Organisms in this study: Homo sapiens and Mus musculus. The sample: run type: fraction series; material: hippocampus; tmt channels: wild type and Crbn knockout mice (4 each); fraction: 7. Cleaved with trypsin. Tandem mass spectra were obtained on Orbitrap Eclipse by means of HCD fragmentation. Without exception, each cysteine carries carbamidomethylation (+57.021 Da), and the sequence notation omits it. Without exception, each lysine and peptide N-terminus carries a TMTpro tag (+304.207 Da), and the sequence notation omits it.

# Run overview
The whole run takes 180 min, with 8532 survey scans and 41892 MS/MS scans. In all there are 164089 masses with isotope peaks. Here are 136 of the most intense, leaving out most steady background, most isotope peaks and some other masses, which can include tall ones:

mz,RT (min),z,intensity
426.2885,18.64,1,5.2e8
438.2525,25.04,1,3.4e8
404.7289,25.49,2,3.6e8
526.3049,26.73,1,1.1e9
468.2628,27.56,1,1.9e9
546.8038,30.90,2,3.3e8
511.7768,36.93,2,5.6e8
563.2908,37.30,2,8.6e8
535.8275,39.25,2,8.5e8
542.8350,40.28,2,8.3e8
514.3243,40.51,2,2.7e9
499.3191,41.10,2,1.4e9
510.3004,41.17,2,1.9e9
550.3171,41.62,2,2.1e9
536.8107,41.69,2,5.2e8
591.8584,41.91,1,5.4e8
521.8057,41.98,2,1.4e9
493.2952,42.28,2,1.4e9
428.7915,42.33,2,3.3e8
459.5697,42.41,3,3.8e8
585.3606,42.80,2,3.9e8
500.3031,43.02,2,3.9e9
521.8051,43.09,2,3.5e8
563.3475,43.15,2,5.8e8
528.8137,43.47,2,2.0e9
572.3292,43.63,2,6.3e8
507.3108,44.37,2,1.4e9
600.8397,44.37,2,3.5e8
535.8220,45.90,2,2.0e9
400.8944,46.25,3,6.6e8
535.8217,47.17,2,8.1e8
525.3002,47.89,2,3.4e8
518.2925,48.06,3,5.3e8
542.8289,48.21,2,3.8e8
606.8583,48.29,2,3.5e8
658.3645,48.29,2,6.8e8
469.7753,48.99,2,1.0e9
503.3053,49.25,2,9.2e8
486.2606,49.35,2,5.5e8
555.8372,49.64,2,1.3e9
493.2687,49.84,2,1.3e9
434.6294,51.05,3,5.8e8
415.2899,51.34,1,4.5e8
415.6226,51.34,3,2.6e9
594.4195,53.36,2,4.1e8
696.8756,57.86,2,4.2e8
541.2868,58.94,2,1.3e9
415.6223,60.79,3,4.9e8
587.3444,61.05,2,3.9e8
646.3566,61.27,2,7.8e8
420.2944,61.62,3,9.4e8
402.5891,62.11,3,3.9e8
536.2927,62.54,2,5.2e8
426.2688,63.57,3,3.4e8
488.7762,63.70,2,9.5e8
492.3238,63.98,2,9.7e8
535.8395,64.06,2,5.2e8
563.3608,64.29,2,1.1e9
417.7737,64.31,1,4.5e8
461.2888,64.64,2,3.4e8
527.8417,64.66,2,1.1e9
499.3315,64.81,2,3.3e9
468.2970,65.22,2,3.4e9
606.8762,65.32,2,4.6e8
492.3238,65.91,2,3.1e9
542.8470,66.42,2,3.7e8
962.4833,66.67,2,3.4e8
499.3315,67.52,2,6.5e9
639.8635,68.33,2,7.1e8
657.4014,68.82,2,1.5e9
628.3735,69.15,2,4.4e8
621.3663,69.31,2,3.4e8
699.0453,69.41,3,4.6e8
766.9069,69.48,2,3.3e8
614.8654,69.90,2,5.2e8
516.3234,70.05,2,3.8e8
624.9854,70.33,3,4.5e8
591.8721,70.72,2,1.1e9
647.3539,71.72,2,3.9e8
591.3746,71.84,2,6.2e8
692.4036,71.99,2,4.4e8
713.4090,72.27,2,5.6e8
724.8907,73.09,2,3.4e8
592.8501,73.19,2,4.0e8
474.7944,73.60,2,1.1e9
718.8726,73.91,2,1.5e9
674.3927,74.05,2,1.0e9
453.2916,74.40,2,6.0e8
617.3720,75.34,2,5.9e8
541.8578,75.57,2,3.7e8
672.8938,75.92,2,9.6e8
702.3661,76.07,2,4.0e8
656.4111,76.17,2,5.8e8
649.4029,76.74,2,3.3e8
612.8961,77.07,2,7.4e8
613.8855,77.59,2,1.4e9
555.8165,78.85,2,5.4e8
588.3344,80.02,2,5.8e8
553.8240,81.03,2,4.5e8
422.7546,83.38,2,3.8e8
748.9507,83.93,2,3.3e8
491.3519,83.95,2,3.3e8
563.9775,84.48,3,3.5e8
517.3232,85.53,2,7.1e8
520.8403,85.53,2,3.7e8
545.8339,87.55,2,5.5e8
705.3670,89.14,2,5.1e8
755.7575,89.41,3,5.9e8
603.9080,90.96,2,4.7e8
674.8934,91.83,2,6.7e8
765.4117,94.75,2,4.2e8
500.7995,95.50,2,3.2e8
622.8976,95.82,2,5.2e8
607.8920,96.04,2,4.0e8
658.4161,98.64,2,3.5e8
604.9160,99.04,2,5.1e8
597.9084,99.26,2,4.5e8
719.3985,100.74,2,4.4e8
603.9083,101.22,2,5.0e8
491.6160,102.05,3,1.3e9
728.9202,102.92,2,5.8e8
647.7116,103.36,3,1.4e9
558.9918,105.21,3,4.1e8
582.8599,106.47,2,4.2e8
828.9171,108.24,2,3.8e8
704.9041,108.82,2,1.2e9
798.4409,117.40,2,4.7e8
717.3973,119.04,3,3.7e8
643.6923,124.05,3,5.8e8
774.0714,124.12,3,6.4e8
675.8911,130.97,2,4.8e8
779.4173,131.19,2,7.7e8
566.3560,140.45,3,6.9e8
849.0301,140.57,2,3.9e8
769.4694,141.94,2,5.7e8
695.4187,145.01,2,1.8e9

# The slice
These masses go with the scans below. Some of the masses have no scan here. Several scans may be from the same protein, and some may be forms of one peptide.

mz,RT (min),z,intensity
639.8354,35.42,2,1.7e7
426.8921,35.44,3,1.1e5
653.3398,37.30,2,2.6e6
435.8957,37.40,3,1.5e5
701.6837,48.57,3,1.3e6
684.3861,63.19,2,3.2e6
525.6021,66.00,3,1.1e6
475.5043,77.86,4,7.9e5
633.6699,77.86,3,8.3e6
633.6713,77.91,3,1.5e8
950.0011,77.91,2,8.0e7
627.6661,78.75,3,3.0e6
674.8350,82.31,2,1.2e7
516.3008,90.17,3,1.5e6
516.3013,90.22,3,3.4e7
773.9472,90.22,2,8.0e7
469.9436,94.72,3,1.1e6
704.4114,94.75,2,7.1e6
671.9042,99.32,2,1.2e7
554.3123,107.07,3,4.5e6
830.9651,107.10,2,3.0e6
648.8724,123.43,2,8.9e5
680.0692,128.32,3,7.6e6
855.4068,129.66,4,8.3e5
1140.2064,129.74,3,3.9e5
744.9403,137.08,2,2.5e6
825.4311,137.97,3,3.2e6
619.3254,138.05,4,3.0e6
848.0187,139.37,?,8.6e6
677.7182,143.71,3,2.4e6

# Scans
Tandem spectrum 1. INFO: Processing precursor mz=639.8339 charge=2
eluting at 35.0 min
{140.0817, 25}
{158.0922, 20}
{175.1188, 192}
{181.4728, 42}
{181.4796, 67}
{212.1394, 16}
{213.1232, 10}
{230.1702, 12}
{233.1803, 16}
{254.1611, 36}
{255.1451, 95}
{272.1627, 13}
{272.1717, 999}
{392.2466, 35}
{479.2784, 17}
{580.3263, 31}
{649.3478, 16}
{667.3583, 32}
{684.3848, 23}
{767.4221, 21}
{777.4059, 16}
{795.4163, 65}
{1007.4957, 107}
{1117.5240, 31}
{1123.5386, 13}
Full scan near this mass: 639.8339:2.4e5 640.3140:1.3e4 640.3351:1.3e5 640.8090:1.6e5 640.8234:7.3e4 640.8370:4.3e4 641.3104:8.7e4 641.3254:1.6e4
Candidate: SSTSQPDPR
Posterior probability: 0.99
From: Receptor expression-enhancing protein 2 (Reep2, Q8VCD6)
Peak annotations: 175.1188 (y(1)), 272.1717 (y(2)), 392.2466 (b(1)), 479.2784 (b(2)), 580.3263 (b(3)), 667.3583 (b(4)), 795.4163 (b(5)), 1007.4957 (b(7)), 158.0922 (y(1)-NH3), 254.1611 (y(2)-H2O), 255.1451 (y(2)-NH3), 649.3478 (b(4)-H2O), 777.4059 (b(5)-H2O), 767.4221 (a(5))

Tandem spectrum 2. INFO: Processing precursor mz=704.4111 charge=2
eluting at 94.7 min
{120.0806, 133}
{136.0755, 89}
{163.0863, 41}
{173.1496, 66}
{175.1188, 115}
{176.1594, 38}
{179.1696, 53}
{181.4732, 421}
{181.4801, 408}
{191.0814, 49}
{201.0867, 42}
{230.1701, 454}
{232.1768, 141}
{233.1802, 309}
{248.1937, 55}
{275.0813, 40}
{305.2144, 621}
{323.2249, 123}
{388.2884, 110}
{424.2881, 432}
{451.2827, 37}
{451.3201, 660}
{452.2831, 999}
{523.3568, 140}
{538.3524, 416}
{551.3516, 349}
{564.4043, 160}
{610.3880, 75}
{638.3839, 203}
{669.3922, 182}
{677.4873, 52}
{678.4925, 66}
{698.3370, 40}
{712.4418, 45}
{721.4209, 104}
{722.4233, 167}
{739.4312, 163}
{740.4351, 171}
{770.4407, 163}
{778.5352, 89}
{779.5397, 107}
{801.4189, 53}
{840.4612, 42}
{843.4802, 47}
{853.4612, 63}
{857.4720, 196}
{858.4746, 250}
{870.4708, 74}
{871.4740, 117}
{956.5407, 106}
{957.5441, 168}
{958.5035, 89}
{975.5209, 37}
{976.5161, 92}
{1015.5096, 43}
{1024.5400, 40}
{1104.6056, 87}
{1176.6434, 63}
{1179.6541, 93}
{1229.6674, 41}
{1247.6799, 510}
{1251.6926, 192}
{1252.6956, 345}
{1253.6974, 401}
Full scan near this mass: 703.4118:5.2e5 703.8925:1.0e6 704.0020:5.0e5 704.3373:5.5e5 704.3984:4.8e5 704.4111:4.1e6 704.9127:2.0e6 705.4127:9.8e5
Candidate: FVSTMSK
Posterior probability: 0.99
From: PRKCA-binding protein (Pick1, Q62083)
Peak annotations: 451.3201 (y(1)), 538.3524 (y(2)), 669.3922 (y(3)), 770.4407 (y(4)), 857.4720 (y(5)), 956.5407 (y(6)), 452.2831 (b(1)), 551.3516 (b(2)), 638.3839 (b(3)), 739.4312 (b(4)), 870.4708 (b(5)), 721.4209 (b(4)-H2O), 424.2881 (a(1)), 523.3568 (a(2)), 610.3880 (a(3)), 120.0806 (F immonium), 305.2144 (whole tag)

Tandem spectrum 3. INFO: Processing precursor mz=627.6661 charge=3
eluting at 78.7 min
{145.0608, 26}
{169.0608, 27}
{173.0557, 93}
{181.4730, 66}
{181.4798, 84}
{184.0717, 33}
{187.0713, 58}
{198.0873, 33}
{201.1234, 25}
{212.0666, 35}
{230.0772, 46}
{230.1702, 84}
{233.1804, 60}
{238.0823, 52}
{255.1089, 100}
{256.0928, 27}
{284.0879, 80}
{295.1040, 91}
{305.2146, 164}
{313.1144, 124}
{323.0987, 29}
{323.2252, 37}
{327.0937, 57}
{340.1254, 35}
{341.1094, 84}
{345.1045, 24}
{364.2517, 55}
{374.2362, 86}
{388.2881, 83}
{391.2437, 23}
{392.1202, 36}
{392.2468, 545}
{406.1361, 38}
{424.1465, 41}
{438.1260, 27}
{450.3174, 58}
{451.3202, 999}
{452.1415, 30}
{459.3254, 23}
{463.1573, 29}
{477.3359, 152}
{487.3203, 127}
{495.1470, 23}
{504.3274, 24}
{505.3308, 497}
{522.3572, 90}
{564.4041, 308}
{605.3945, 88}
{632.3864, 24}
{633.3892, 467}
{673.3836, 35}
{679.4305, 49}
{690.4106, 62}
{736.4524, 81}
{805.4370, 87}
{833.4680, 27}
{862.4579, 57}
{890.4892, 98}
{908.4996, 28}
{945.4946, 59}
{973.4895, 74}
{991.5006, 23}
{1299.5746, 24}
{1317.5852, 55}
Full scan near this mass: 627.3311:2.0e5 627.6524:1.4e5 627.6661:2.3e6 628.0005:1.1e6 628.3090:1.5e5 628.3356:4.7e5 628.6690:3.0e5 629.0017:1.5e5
Candidate: SIQGDGEGD(-h2o)GDLK
Posterior probability: 0.80
Alternatives: SIQGDGE(-h2o)GDGDLK (confidence 0.10)
From: Beta-soluble NSF attachment protein (Napb, P28663)
Peak annotations, taking the likeliest candidate: 451.3202 (y(1)), 564.4041 (y(2)), 679.4305 (y(3)), 736.4524 (y(4)), 833.4680 (y(5)), 890.4892 (y(6)), 392.2468 (b(1)), 505.3308 (b(2)), 633.3892 (b(3)), 690.4106 (b(4)), 805.4370 (b(5)), 862.4579 (b(6)), 991.5006 (b(7)), 1317.5852 (b(11)), 487.3203 (b(2)-H2O), 673.3836 (b(4)-NH3), 973.4895 (b(7)-H2O), 1299.5746 (b(11)-H2O), 364.2517 (a(1)), 477.3359 (a(2)), 605.3945 (a(3)), 145.0608 (internal GD-CO), 169.0608 (internal GE-H2O), 173.0557 (internal GD), 187.0713 (internal GE), 212.0666 (internal GD(-h2o)G), 230.0772 (internal GDG), 284.0879 (internal EGD(-h2o)), 327.0937 (internal GD(-h2o)GD), 341.1094 (internal GEGD(-h2o)), 305.2146 (whole tag)

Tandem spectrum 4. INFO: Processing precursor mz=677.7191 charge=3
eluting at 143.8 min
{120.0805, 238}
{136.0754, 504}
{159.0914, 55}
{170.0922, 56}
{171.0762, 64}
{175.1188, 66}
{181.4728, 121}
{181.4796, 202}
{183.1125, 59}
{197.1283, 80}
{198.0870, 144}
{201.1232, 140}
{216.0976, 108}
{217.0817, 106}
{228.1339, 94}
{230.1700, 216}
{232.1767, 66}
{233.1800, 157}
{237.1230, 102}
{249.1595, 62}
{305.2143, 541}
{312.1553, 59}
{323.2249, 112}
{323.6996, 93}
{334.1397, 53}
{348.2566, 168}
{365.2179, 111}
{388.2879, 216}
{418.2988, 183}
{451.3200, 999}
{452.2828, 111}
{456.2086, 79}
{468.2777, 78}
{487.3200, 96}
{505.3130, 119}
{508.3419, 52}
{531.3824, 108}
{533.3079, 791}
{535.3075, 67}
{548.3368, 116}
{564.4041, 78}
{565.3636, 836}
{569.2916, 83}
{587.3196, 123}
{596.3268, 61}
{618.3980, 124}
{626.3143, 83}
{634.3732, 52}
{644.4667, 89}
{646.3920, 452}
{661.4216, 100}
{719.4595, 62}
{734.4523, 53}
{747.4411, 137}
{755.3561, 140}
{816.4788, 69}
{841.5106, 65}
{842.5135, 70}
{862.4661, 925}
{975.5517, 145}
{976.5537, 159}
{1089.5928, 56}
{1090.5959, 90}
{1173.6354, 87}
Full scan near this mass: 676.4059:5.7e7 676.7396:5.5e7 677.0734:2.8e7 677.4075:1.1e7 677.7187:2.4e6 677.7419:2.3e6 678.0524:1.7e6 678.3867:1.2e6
Candidate: PMLTDLNTYLNK
Posterior probability: 0.99
From: PRKCA-binding protein (Pick1, Q62083)
Peak annotations: 451.3200 (y(1)), 565.3636 (y(2)), 841.5106 (y(4)), 533.3079 (b(2)), 646.3920 (b(3)), 747.4411 (b(4)), 862.4661 (b(5)), 975.5517 (b(6)), 1089.5928 (b(7)), 548.3368 (y(2)-NH3), 661.4216 (y(3)-NH3), 505.3130 (a(2)), 618.3980 (a(3)), 198.0870 (internal NT-H2O), 216.0976 (internal NT), 217.0817 (internal TD), 228.1339 (internal LN), 136.0754 (Y immonium), 305.2143 (whole tag), 842.5135 (y(4) 13C), 976.5537 (b(6) 13C)

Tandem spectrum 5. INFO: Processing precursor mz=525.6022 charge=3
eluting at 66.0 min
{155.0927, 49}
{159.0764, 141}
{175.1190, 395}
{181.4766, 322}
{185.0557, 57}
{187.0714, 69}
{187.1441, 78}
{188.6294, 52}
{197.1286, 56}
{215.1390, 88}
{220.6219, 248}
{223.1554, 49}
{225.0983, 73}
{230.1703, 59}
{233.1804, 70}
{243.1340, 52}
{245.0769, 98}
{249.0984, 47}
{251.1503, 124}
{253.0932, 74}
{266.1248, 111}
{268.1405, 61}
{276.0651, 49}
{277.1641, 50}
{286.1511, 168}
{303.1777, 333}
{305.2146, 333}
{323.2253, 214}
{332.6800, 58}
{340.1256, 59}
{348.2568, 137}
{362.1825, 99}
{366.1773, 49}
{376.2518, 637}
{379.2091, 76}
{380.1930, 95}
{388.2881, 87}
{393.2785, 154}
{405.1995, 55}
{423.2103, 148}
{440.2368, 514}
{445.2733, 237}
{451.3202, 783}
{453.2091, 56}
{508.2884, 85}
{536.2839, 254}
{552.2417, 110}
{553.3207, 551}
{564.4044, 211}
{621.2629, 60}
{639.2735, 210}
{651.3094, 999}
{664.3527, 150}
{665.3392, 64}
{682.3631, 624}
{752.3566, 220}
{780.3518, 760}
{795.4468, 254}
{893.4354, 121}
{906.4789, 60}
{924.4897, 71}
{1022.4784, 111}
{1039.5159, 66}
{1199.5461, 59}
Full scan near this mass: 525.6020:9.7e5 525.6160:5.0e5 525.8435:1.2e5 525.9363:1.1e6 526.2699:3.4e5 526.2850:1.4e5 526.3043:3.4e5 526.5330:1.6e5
Candidate: ACDELELHQR
Posterior probability: 0.99
From: Zinc finger MYND domain-containing protein 11 (Zmynd11, D3YY86)
Peak annotations: 175.1190 (y(1)), 303.1777 (y(2)), 440.2368 (y(3)), 220.6219 (y(3)++), 553.3207 (y(4)), 277.1641 (y(4)++), 682.3631 (y(5)), 795.4468 (y(6)), 924.4897 (y(7)), 1039.5159 (y(8)), 1199.5461 (y(9)), 376.2518 (b(1)), 536.2839 (b(2)), 651.3094 (b(3)), 780.3518 (b(4)), 893.4354 (b(5)), 1022.4784 (b(6)), 286.1511 (y(2)-NH3), 423.2103 (y(3)-NH3), 664.3527 (y(5)-H2O), 665.3392 (y(5)-NH3), 332.6800 (y(5)-H2O++), 906.4789 (y(7)-H2O), 348.2568 (a(1)), 508.2884 (a(2)), 752.3566 (a(4)), 215.1390 (internal EL-CO), 223.1554 (internal LH-CO), 243.1340 (internal EL), 245.0769 (internal DE), 251.1503 (internal LH), 266.1248 (internal HQ), 276.0651 (internal CD), 362.1825 (internal ELH-H2O), 379.2091 (internal LHQ), 380.1930 (internal ELH), 305.2146 (whole tag)

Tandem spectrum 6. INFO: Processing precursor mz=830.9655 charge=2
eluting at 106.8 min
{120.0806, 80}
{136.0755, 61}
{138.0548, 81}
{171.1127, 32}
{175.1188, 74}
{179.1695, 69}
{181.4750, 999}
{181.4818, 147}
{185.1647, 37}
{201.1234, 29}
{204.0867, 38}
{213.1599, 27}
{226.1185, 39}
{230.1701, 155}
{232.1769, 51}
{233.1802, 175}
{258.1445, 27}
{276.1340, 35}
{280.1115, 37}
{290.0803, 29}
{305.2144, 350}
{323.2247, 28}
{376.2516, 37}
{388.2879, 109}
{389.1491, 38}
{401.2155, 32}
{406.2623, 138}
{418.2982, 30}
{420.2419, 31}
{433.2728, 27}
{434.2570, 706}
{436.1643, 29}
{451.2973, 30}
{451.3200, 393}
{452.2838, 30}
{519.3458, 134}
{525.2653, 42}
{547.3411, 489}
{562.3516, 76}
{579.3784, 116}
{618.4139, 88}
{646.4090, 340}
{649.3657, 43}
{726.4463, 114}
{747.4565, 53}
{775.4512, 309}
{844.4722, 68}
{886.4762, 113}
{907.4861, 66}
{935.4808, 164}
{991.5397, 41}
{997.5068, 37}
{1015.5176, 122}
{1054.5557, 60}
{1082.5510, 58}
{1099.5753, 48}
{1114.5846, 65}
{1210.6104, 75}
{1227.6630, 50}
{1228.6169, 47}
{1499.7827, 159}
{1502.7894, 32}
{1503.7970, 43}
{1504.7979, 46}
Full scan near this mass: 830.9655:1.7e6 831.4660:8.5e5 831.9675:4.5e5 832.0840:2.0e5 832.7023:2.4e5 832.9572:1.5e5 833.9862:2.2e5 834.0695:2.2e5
Candidate: ELVECFQK
Posterior probability: 0.99
From: Delta(3,5)-Delta(2,4)-dienoyl-CoA isomerase, mitochondrial (Ech1, O35459)
Peak annotations: 451.3200 (y(1)), 579.3784 (y(2)), 726.4463 (y(3)), 886.4762 (y(4)), 1015.5176 (y(5)), 1114.5846 (y(6)), 1227.6630 (y(7)), 434.2570 (b(1)), 547.3411 (b(2)), 646.4090 (b(3)), 775.4512 (b(4)), 935.4808 (b(5)), 1082.5510 (b(6)), 1210.6104 (b(7)), 562.3516 (y(2)-NH3), 997.5068 (y(5)-H2O), 406.2623 (a(1)), 519.3458 (a(2)), 618.4139 (a(3)), 747.4565 (a(4)), 907.4861 (a(5)), 1054.5557 (a(6)), 185.1647 (internal LV-CO), 213.1599 (internal LV), 276.1340 (internal FQ), 290.0803 (internal EC), 389.1491 (internal VEC), 436.1643 (internal CFQ), 120.0806 (F immonium), 305.2144 (whole tag)

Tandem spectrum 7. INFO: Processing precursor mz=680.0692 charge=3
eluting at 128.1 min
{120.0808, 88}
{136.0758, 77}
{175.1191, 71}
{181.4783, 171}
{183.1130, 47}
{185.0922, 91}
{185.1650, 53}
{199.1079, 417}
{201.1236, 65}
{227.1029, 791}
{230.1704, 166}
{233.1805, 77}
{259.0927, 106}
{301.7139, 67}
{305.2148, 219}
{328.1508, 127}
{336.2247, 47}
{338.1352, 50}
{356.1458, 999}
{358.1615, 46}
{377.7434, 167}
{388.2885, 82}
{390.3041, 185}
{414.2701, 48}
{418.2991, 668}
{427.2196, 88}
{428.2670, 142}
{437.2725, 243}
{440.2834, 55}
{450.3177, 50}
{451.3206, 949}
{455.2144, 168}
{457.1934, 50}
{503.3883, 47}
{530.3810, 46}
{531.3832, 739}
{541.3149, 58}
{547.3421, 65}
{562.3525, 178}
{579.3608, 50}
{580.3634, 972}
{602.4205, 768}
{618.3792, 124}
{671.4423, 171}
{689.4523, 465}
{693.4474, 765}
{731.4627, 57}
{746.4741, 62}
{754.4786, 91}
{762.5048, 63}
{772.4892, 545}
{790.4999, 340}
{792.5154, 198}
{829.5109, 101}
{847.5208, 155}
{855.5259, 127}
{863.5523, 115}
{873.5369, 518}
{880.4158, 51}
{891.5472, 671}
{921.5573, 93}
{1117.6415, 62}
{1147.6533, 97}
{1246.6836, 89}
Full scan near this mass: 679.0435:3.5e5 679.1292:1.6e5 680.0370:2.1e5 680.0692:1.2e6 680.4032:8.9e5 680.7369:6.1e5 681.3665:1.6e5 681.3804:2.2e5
Candidate: LLASTTPEEVLEK
Posterior probability: 0.99
From: UPF0235 protein C15orf40 homolog (Q9CRC3)
Peak annotations: 451.3206 (y(1)), 580.3634 (y(2)), 693.4474 (y(3)), 792.5154 (y(4)), 921.5573 (y(5)), 1147.6533 (y(7)), 418.2991 (b(1)), 531.3832 (b(2)), 602.4205 (b(3)), 689.4523 (b(4)), 790.4999 (b(5)), 891.5472 (b(6)), 1117.6415 (b(8)), 1246.6836 (b(9)), 562.3525 (y(2)-H2O), 671.4423 (b(4)-H2O), 772.4892 (b(5)-H2O), 873.5369 (b(6)-H2O), 390.3041 (a(1)), 503.3883 (a(2)), 762.5048 (a(5)), 863.5523 (a(6)), 199.1079 (internal TP), 227.1029 (internal PE), 259.0927 (internal EE), 328.1508 (internal TPE), 338.1352 (internal PEE-H2O), 356.1458 (internal PEE), 358.1615 (internal EEV), 455.2144 (internal PEEV), 457.1934 (internal TPEE), 305.2148 (whole tag)

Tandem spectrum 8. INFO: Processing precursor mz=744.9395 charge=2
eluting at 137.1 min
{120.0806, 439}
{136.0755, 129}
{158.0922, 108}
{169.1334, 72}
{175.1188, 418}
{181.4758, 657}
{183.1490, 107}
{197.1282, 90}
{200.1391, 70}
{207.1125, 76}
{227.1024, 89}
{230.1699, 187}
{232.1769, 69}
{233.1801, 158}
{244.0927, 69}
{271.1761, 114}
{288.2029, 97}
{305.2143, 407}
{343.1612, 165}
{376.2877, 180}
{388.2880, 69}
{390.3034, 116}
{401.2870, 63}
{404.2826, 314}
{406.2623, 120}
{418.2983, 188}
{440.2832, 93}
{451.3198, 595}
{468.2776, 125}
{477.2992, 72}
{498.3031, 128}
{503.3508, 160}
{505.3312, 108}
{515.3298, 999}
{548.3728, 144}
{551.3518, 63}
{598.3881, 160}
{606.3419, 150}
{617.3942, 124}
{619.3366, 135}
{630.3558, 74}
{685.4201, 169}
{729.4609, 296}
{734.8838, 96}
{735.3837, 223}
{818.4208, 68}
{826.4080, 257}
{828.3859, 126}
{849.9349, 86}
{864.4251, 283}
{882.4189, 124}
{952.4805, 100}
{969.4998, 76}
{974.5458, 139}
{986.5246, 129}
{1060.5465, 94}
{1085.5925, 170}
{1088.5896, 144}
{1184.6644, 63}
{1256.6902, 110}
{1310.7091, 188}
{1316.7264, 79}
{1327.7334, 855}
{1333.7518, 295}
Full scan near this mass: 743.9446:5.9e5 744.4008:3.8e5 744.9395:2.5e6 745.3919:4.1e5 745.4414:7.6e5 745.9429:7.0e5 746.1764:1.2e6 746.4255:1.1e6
Candidate: VVNEIDNILR
Posterior probability: 0.99
From: Voltage-gated potassium channel subunit beta-1 (Kcnab1, P63143)
Peak annotations: 175.1188 (y(1)), 288.2029 (y(2)), 401.2870 (y(3)), 515.3298 (y(4)), 630.3558 (y(5)), 986.5246 (y(8)), 1085.5925 (y(9)), 404.2826 (b(1)), 503.3508 (b(2)), 617.3942 (b(3)), 974.5458 (b(6)), 1088.5896 (b(7)), 158.0922 (y(1)-NH3), 271.1761 (y(2)-NH3), 498.3031 (y(4)-NH3), 969.4998 (y(8)-NH3), 376.2877 (a(1)), 343.1612 (internal VNE), 305.2143 (whole tag)

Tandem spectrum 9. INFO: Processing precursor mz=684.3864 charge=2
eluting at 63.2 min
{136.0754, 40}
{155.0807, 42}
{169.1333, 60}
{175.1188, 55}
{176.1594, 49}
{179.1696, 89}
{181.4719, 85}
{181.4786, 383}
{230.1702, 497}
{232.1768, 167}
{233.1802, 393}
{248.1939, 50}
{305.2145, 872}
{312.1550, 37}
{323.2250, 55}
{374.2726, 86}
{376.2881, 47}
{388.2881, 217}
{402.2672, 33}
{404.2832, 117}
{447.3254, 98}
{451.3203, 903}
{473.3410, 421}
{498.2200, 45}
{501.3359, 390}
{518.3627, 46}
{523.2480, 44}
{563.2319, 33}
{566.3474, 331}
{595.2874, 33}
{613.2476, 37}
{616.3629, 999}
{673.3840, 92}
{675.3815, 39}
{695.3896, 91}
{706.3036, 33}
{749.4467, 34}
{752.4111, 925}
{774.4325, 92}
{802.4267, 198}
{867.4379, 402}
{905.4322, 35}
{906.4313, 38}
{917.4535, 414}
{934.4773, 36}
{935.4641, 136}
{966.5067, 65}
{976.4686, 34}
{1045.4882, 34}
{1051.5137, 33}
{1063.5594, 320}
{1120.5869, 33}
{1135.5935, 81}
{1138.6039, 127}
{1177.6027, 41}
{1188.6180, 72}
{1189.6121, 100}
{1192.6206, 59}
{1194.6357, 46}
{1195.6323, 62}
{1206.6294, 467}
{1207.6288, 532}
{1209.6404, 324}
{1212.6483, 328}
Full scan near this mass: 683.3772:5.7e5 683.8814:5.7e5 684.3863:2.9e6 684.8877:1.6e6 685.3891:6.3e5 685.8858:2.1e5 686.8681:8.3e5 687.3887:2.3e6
Candidate: PSPSEDK
Posterior probability: 0.55
Peak annotations: 451.3203 (y(1)), 566.3474 (y(2)), 695.3896 (y(3)), 966.5067 (y(6)), 402.2672 (b(1)), 673.3840 (b(4)), 802.4267 (b(5)), 917.4535 (b(6)), 374.2726 (a(1)), 774.4325 (a(5)), 675.3815 (precursor-H2O++), 305.2145 (whole tag)

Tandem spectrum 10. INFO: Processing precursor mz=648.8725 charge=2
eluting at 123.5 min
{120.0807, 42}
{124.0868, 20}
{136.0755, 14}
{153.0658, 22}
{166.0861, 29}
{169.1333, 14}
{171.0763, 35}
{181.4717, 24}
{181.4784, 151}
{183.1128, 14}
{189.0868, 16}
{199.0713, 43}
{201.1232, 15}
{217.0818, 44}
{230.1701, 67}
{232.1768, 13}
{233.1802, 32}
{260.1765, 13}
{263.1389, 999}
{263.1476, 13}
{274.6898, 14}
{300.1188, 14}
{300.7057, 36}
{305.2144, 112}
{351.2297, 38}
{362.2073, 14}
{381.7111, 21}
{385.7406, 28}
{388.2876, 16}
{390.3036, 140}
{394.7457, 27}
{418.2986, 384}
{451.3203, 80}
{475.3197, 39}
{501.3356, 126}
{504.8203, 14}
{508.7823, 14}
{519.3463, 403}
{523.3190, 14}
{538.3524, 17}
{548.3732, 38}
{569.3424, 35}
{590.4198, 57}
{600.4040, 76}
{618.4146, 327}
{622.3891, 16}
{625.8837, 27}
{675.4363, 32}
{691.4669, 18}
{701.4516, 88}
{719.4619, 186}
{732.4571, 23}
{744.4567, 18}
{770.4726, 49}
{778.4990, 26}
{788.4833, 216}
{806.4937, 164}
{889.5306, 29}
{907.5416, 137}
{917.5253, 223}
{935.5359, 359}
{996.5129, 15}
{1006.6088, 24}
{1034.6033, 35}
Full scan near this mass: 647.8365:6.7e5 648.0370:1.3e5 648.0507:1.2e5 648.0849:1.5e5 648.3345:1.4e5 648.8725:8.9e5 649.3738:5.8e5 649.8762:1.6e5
Candidate: ITVTSEVPF
Posterior probability: 0.99
From: Large ribosomal subunit protein eL22 (Rpl22, P67984)
Peak annotations: 166.0861 (y(1)), 263.1389 (y(2)), 362.2073 (y(3)), 418.2986 (b(1)), 519.3463 (b(2)), 618.4146 (b(3)), 719.4619 (b(4)), 806.4937 (b(5)), 935.5359 (b(6)), 1034.6033 (b(7)), 501.3356 (b(2)-H2O), 600.4040 (b(3)-H2O), 701.4516 (b(4)-H2O), 788.4833 (b(5)-H2O), 917.5253 (b(6)-H2O), 390.3036 (a(1)), 590.4198 (a(3)), 691.4669 (a(4)), 778.4990 (a(5)), 907.5416 (a(6)), 1006.6088 (a(7)), 171.0763 (internal TS-H2O), 183.1128 (internal TV-H2O), 189.0868 (internal TS), 199.0713 (internal SE-H2O), 201.1232 (internal TV), 217.0818 (internal SE), 120.0807 (F immonium), 305.2144 (whole tag)

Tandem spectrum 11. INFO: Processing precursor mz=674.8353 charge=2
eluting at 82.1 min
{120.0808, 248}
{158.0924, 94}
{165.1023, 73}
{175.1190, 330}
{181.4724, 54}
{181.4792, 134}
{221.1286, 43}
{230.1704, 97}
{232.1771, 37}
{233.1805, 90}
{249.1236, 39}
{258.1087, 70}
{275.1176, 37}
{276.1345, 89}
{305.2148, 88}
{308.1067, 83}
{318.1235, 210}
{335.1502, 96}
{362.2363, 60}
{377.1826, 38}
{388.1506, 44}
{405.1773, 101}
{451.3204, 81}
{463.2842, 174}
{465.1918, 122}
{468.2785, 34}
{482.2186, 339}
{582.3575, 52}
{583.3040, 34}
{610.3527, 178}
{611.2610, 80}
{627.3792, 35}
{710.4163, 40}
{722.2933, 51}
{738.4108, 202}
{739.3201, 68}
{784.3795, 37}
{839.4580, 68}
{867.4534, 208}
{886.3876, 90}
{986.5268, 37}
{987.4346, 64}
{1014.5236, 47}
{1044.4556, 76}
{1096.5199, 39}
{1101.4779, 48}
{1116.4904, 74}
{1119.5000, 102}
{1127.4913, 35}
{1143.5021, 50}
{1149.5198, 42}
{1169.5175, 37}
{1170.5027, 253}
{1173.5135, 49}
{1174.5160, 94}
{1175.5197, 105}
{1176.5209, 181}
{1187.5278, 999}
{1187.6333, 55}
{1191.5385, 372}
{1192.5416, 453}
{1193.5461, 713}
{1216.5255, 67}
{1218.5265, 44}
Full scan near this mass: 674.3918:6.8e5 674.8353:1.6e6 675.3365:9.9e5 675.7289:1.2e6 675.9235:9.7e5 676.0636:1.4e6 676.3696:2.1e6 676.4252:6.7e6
Candidate: GTFQEFCR
Posterior probability: 0.99
From: Sulfotransferase 4A1 (Sult4a1, P63046)
Peak annotations: 175.1190 (y(1)), 335.1502 (y(2)), 482.2186 (y(3)), 611.2610 (y(4)), 739.3201 (y(5)), 886.3876 (y(6)), 987.4346 (y(7)), 362.2363 (b(1)), 463.2842 (b(2)), 610.3527 (b(3)), 738.4108 (b(4)), 867.4534 (b(5)), 1014.5236 (b(6)), 158.0924 (y(1)-NH3), 318.1235 (y(2)-NH3), 465.1918 (y(3)-NH3), 722.2933 (y(5)-NH3), 582.3575 (a(3)), 710.4163 (a(4)), 839.4580 (a(5)), 986.5268 (a(6)), 377.1826 (internal TFQ), 405.1773 (internal FQE), 120.0808 (F immonium), 305.2148 (whole tag)

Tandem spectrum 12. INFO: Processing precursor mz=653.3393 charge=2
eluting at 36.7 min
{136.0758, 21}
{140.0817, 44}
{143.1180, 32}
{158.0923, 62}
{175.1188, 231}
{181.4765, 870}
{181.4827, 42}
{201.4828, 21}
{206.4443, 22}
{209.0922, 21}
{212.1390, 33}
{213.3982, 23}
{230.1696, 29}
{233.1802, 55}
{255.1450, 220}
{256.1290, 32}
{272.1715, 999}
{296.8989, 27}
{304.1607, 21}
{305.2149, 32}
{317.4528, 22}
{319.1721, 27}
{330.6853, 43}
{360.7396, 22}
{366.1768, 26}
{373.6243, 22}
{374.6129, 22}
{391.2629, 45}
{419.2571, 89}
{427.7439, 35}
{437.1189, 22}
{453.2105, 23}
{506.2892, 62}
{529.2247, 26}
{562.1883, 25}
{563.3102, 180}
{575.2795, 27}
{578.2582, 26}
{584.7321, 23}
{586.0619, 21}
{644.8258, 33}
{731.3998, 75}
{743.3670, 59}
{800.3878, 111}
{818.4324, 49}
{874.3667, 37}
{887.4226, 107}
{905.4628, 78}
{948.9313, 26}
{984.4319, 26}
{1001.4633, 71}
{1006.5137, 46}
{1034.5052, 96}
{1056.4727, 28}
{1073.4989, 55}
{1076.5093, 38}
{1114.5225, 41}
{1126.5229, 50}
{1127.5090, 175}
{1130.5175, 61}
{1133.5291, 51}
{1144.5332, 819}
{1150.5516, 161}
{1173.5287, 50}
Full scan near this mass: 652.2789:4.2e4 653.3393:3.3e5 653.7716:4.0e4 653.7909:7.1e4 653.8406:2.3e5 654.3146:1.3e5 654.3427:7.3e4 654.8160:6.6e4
Candidate: NSGPASSEPR
Posterior probability: 0.99
From: Phosphatidylinositol 4,5-bisphosphate 5-phosphatase A (Inpp5j, P59644)
Peak annotations: 175.1188 (y(1)), 272.1715 (y(2)), 575.2795 (y(5)), 743.3670 (y(7)), 800.3878 (y(8)), 887.4226 (y(9)), 419.2571 (b(1)), 506.2892 (b(2)), 563.3102 (b(3)), 731.3998 (b(5)), 818.4324 (b(6)), 905.4628 (b(7)), 1034.5052 (b(8)), 158.0923 (y(1)-NH3), 255.1450 (y(2)-NH3), 1114.5225 (b(9)-NH3), 391.2629 (a(1)), 1006.5137 (a(8)), 644.8258 (precursor-NH3++), 256.1290 (internal PAS), 305.2149 (whole tag)

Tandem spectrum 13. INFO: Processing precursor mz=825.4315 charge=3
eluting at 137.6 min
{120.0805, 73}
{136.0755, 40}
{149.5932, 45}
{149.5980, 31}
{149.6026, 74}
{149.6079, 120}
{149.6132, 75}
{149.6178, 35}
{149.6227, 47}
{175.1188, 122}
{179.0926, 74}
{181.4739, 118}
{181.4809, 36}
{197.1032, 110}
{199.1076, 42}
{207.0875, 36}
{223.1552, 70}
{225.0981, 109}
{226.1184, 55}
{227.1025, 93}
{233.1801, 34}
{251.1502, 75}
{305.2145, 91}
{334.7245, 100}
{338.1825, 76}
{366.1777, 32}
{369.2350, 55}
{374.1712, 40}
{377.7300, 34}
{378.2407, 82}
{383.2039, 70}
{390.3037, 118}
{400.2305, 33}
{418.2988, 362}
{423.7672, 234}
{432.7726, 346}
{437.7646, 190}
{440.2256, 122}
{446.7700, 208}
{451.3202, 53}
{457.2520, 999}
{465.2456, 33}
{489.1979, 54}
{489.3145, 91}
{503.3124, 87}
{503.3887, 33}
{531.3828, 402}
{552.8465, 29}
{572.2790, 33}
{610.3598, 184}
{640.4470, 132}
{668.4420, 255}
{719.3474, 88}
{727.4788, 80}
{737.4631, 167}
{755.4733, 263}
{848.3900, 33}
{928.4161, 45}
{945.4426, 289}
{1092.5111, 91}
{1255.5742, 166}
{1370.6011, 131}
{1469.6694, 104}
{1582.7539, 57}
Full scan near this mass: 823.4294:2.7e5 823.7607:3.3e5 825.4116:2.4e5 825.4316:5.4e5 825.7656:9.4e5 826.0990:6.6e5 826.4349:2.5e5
Candidate: ILHSHLVDYFPEFDGPQR
Posterior probability: 0.99
From: Guanine nucleotide-binding protein subunit alpha-11 (Gna11, P21278)
Peak annotations: 175.1188 (y(1)), 400.2305 (y(3)), 457.2520 (y(4)), 572.2790 (y(5)), 719.3474 (y(6)), 848.3900 (y(7)), 945.4426 (y(8)), 1092.5111 (y(9)), 1255.5742 (y(10)), 1370.6011 (y(11)), 1469.6694 (y(12)), 1582.7539 (y(13)), 418.2988 (b(1)), 531.3828 (b(2)), 668.4420 (b(3)), 334.7245 (b(3)++), 755.4733 (b(4)), 378.2407 (b(4)++), 446.7700 (b(5)++), 503.3124 (b(6)++), 552.8465 (b(7)++), 610.3598 (b(8)++), 383.2039 (y(3)-NH3), 440.2256 (y(4)-NH3), 928.4161 (y(8)-NH3), 737.4631 (b(4)-H2O), 369.2350 (b(4)-H2O++), 437.7646 (b(5)-H2O++), 390.3037 (a(1)), 503.3887 (a(2)), 640.4470 (a(3)), 727.4788 (a(4)), 197.1032 (internal HS-CO), 199.1076 (internal PE-CO), 207.0875 (internal HS-H2O), 223.1552 (internal LH-CO), 225.0981 (internal HS), 226.1184 (internal PQ), 227.1025 (internal PE), 251.1502 (internal LH), 338.1825 (internal LHS), 374.1712 (internal FPE), 465.2456 (internal HLVD), 489.1979 (internal PEFD), 120.0805 (F immonium), 136.0755 (Y immonium), 305.2145 (whole tag)

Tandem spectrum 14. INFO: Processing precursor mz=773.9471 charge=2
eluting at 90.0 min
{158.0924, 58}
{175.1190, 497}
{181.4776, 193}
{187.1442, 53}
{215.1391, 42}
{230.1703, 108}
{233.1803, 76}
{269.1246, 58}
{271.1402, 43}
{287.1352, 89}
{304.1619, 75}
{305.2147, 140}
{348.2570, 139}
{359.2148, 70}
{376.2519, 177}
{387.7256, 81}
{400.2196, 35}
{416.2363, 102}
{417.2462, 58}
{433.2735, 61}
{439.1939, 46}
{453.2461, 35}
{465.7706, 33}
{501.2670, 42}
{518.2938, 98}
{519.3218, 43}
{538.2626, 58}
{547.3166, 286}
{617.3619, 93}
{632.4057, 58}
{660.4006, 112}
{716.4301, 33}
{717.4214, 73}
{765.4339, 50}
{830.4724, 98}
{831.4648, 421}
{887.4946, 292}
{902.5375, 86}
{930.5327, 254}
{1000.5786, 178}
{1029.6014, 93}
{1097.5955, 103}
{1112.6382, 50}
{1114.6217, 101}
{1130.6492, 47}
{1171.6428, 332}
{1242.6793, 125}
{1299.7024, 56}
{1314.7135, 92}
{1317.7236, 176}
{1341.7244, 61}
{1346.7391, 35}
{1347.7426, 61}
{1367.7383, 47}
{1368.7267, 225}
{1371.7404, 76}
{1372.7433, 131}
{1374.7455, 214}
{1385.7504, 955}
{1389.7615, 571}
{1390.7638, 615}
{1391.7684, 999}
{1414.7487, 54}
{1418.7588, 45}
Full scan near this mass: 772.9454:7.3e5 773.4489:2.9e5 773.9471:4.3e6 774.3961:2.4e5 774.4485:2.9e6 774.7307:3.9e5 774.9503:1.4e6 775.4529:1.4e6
Candidate: AGNLGGGVVTIER
Posterior probability: 0.99
From: Large ribosomal subunit protein eL22 (Rpl22, P67984)
Peak annotations: 175.1190 (y(1)), 304.1619 (y(2)), 417.2462 (y(3)), 518.2938 (y(4)), 617.3619 (y(5)), 716.4301 (y(6)), 830.4724 (y(8)), 887.4946 (y(9)), 1000.5786 (y(10)), 1114.6217 (y(11)), 1171.6428 (y(12)), 376.2519 (b(1)), 433.2735 (b(2)), 547.3166 (b(3)), 660.4006 (b(4)), 717.4214 (b(5)), 831.4648 (b(7)), 930.5327 (b(8)), 1029.6014 (b(9)), 1130.6492 (b(10)), 158.0924 (y(1)-NH3), 287.1352 (y(2)-NH3), 400.2196 (y(3)-NH3), 501.2670 (y(4)-NH3), 1097.5955 (y(11)-NH3), 1112.6382 (b(10)-H2O), 348.2570 (a(1)), 519.3218 (a(3)), 632.4057 (a(4)), 902.5375 (a(8)), 765.4339 (precursor-NH3++), 187.1442 (internal TI-CO), 215.1391 (internal TI), 271.1402 (internal GGGV), 305.2147 (whole tag)

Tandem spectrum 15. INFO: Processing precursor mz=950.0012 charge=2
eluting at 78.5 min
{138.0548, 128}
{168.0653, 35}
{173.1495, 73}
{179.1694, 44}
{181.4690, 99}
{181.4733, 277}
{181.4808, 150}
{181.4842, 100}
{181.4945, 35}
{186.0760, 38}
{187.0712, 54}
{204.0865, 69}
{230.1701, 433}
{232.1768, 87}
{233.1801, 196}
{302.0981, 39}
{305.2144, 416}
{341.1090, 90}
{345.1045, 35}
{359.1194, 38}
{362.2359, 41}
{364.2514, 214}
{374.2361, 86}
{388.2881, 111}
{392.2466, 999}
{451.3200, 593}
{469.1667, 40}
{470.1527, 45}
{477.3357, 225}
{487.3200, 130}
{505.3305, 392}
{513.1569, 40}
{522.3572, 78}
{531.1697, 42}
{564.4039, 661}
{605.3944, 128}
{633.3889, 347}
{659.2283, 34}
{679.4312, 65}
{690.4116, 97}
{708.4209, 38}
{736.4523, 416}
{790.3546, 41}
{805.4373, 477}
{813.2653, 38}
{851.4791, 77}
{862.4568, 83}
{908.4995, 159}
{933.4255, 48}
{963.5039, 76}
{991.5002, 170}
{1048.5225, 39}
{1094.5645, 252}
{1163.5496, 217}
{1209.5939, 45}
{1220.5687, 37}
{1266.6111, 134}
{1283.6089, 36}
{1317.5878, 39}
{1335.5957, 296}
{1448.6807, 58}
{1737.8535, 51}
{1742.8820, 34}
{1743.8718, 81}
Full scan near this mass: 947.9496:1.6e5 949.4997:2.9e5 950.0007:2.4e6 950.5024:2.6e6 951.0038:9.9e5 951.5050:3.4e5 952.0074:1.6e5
Candidate: SIQGDGEGDGDLK
Posterior probability: 0.99
From: Beta-soluble NSF attachment protein (Napb, P28663)
Peak annotations: 451.3200 (y(1)), 564.4039 (y(2)), 679.4312 (y(3)), 736.4523 (y(4)), 851.4791 (y(5)), 908.4995 (y(6)), 1094.5645 (y(8)), 1209.5939 (y(9)), 1266.6111 (y(10)), 392.2466 (b(1)), 505.3305 (b(2)), 633.3889 (b(3)), 690.4116 (b(4)), 805.4373 (b(5)), 862.4568 (b(6)), 991.5002 (b(7)), 1048.5225 (b(8)), 1163.5496 (b(9)), 1220.5687 (b(10)), 1335.5957 (b(11)), 1448.6807 (b(12)), 487.3200 (b(2)-H2O), 1317.5878 (b(11)-H2O), 364.2514 (a(1)), 477.3357 (a(2)), 605.3944 (a(3)), 963.5039 (a(7)), 187.0712 (internal GE), 302.0981 (internal DGE), 345.1045 (internal GDGD), 359.1194 (internal GDGE), 305.2144 (whole tag)

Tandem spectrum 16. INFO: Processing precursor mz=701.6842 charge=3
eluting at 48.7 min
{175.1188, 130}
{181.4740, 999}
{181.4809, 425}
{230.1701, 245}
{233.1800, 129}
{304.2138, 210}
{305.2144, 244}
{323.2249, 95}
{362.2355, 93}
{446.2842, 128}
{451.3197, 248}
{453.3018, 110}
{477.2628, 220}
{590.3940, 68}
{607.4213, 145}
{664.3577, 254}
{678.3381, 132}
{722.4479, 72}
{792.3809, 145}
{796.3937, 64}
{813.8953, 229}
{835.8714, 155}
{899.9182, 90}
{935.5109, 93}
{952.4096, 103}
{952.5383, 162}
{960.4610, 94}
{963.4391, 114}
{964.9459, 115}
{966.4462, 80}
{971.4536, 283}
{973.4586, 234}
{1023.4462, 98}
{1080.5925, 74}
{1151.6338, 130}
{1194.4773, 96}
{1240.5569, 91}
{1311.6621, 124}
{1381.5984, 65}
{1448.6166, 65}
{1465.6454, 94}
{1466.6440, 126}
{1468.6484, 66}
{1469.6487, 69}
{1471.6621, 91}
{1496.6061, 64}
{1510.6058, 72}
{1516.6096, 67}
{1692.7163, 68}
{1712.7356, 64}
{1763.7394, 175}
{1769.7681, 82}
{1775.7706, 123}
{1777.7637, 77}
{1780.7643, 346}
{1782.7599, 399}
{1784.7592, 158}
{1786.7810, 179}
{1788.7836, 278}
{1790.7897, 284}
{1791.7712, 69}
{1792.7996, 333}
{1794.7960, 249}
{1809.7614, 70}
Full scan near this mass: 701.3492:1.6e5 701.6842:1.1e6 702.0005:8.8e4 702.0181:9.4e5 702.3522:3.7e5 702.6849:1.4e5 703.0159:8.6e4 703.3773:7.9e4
Candidate: GDSNNCAQTEDRK
Posterior probability: 0.99
From: RNA binding protein fox-1 homolog 1 (Rbfox1, A0AAQ4VMW2)
Peak annotations: 451.3197 (y(1)), 607.4213 (y(2)), 304.2138 (y(2)++), 722.4479 (y(3)), 952.5383 (y(5)), 1080.5925 (y(6)), 1151.6338 (y(7)), 1311.6621 (y(8)), 813.8953 (y(11)++), 362.2355 (b(1)), 477.2628 (b(2)), 678.3381 (b(4)), 792.3809 (b(5)), 952.4096 (b(6)), 1023.4462 (b(7)), 1381.5984 (b(10)), 590.3940 (y(2)-NH3), 935.5109 (y(5)-NH3), 305.2144 (whole tag)

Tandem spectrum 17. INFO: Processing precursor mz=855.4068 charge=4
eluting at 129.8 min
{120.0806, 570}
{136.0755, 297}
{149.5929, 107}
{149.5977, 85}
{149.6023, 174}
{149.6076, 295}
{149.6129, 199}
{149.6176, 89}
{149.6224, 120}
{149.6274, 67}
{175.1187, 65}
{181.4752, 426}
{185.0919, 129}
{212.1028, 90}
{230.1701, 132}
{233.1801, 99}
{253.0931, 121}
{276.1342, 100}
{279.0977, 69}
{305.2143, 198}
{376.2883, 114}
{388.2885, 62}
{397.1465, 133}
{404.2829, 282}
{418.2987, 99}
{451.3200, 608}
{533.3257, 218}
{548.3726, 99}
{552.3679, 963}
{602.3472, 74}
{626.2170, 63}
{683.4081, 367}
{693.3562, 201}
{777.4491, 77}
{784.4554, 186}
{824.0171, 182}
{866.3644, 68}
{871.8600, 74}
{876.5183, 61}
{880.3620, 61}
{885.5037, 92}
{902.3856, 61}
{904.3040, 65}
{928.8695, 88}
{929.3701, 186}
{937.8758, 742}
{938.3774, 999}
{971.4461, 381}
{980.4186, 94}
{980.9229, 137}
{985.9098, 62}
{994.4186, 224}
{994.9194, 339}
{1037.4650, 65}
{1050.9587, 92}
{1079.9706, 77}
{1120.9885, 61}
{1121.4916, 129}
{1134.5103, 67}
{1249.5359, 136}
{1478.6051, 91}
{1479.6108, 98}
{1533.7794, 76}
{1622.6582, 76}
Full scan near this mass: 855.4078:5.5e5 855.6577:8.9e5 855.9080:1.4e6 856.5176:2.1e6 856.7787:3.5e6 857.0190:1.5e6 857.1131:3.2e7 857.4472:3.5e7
Candidate: VECYDYDNDGSHDLIGTFQTTMTK
Posterior probability: 0.99
From: Copine-3 (Cpne3, Q8BT60)
Peak annotations: 451.3200 (y(1)), 552.3679 (y(2)), 683.4081 (y(3)), 784.4554 (y(4)), 885.5037 (y(5)), 404.2829 (b(1)), 533.3257 (b(2)), 693.3562 (b(3)), 971.4461 (b(5)), 1134.5103 (b(6)), 1249.5359 (b(7)), 1478.6051 (b(9)), 1622.6582 (b(11)), 880.3620 (b(12)++), 937.8758 (b(13)++), 994.4186 (b(14)++), 1050.9587 (b(15)++), 928.8695 (b(13)-H2O++), 929.3701 (b(13)-NH3++), 985.9098 (b(14)-NH3++), 1120.9885 (b(17)-H2O++), 1121.4916 (b(17)-NH3++), 376.2883 (a(1)), 253.0931 (internal HD), 276.1342 (internal FQ), 279.0977 (internal YD), 397.1465 (internal DGSH), 120.0806 (F immonium), 136.0755 (Y immonium), 305.2143 (whole tag), 938.3774 (b(13)++ 13C), 994.9194 (b(14)++ 13C), 1479.6108 (b(9) 13C)

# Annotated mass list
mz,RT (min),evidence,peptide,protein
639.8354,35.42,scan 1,SSTSQPDPR,Reep2
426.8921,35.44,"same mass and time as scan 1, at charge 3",SSTSQPDPR,Reep2
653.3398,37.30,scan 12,NSGPASSEPR,Inpp5j
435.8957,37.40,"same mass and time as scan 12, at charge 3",NSGPASSEPR,Inpp5j
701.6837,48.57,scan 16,GDSNNCAQTEDRK,Rbfox1
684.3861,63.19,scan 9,PSPSEDK (uncertain),-
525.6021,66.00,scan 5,ACDELELHQR,Zmynd11
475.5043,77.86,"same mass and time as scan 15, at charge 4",SIQGDGEGDGDLK,Napb
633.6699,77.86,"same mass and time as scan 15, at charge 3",SIQGDGEGDGDLK,Napb
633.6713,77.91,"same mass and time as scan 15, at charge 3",SIQGDGEGDGDLK,Napb
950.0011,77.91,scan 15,SIQGDGEGDGDLK,Napb
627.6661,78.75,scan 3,SIQGDGEGD(-h2o)GDLK (site uncertain),Napb
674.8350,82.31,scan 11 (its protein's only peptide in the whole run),GTFQEFCR,Sult4a1 (rests on one peptide)
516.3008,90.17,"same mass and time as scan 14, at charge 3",AGNLGGGVVTIER,Rpl22
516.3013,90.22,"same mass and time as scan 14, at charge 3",AGNLGGGVVTIER,Rpl22
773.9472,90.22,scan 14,AGNLGGGVVTIER,Rpl22
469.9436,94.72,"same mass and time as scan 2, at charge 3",FVSTMSK,Pick1
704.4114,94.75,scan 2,FVSTMSK,Pick1
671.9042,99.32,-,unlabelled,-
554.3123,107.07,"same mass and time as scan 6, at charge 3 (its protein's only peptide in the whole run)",ELVECFQK,Ech1 (rests on one peptide)
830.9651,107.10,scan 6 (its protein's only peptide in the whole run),ELVECFQK,Ech1 (rests on one peptide)
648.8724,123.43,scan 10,ITVTSEVPF,Rpl22
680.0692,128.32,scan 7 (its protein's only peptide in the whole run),LLASTTPEEVLEK,UPF0235 protein C15orf40 homolog (Q9CRC3) (rests on one peptide)
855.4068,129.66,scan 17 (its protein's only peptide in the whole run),VECYDYDNDGSHDLIGTFQTTMTK,Cpne3 (rests on one peptide)
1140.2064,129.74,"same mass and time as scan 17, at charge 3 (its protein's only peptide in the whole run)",VECYDYDNDGSHDLIGTFQTTMTK,Cpne3 (rests on one peptide)
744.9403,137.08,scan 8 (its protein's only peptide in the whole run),VVNEIDNILR,Kcnab1 (rests on one peptide)
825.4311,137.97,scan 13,ILHSHLVDYFPEFDGPQR,Gna11
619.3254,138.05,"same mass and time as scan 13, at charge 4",ILHSHLVDYFPEFDGPQR,Gna11
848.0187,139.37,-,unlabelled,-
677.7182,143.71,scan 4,PMLTDLNTYLNK,Pick1

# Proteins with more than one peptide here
- Scans 2 and 4: 2 peptides of PRKCA-binding protein (Pick1, Q62083). These scans cover residues 230-241 and 337-343 of its 416 residues.
- Scans 10 and 14: 2 peptides of Large ribosomal subunit protein eL22 (Rpl22, P67984). These scans cover residues 53-65 and 70-78 of its 128 residues.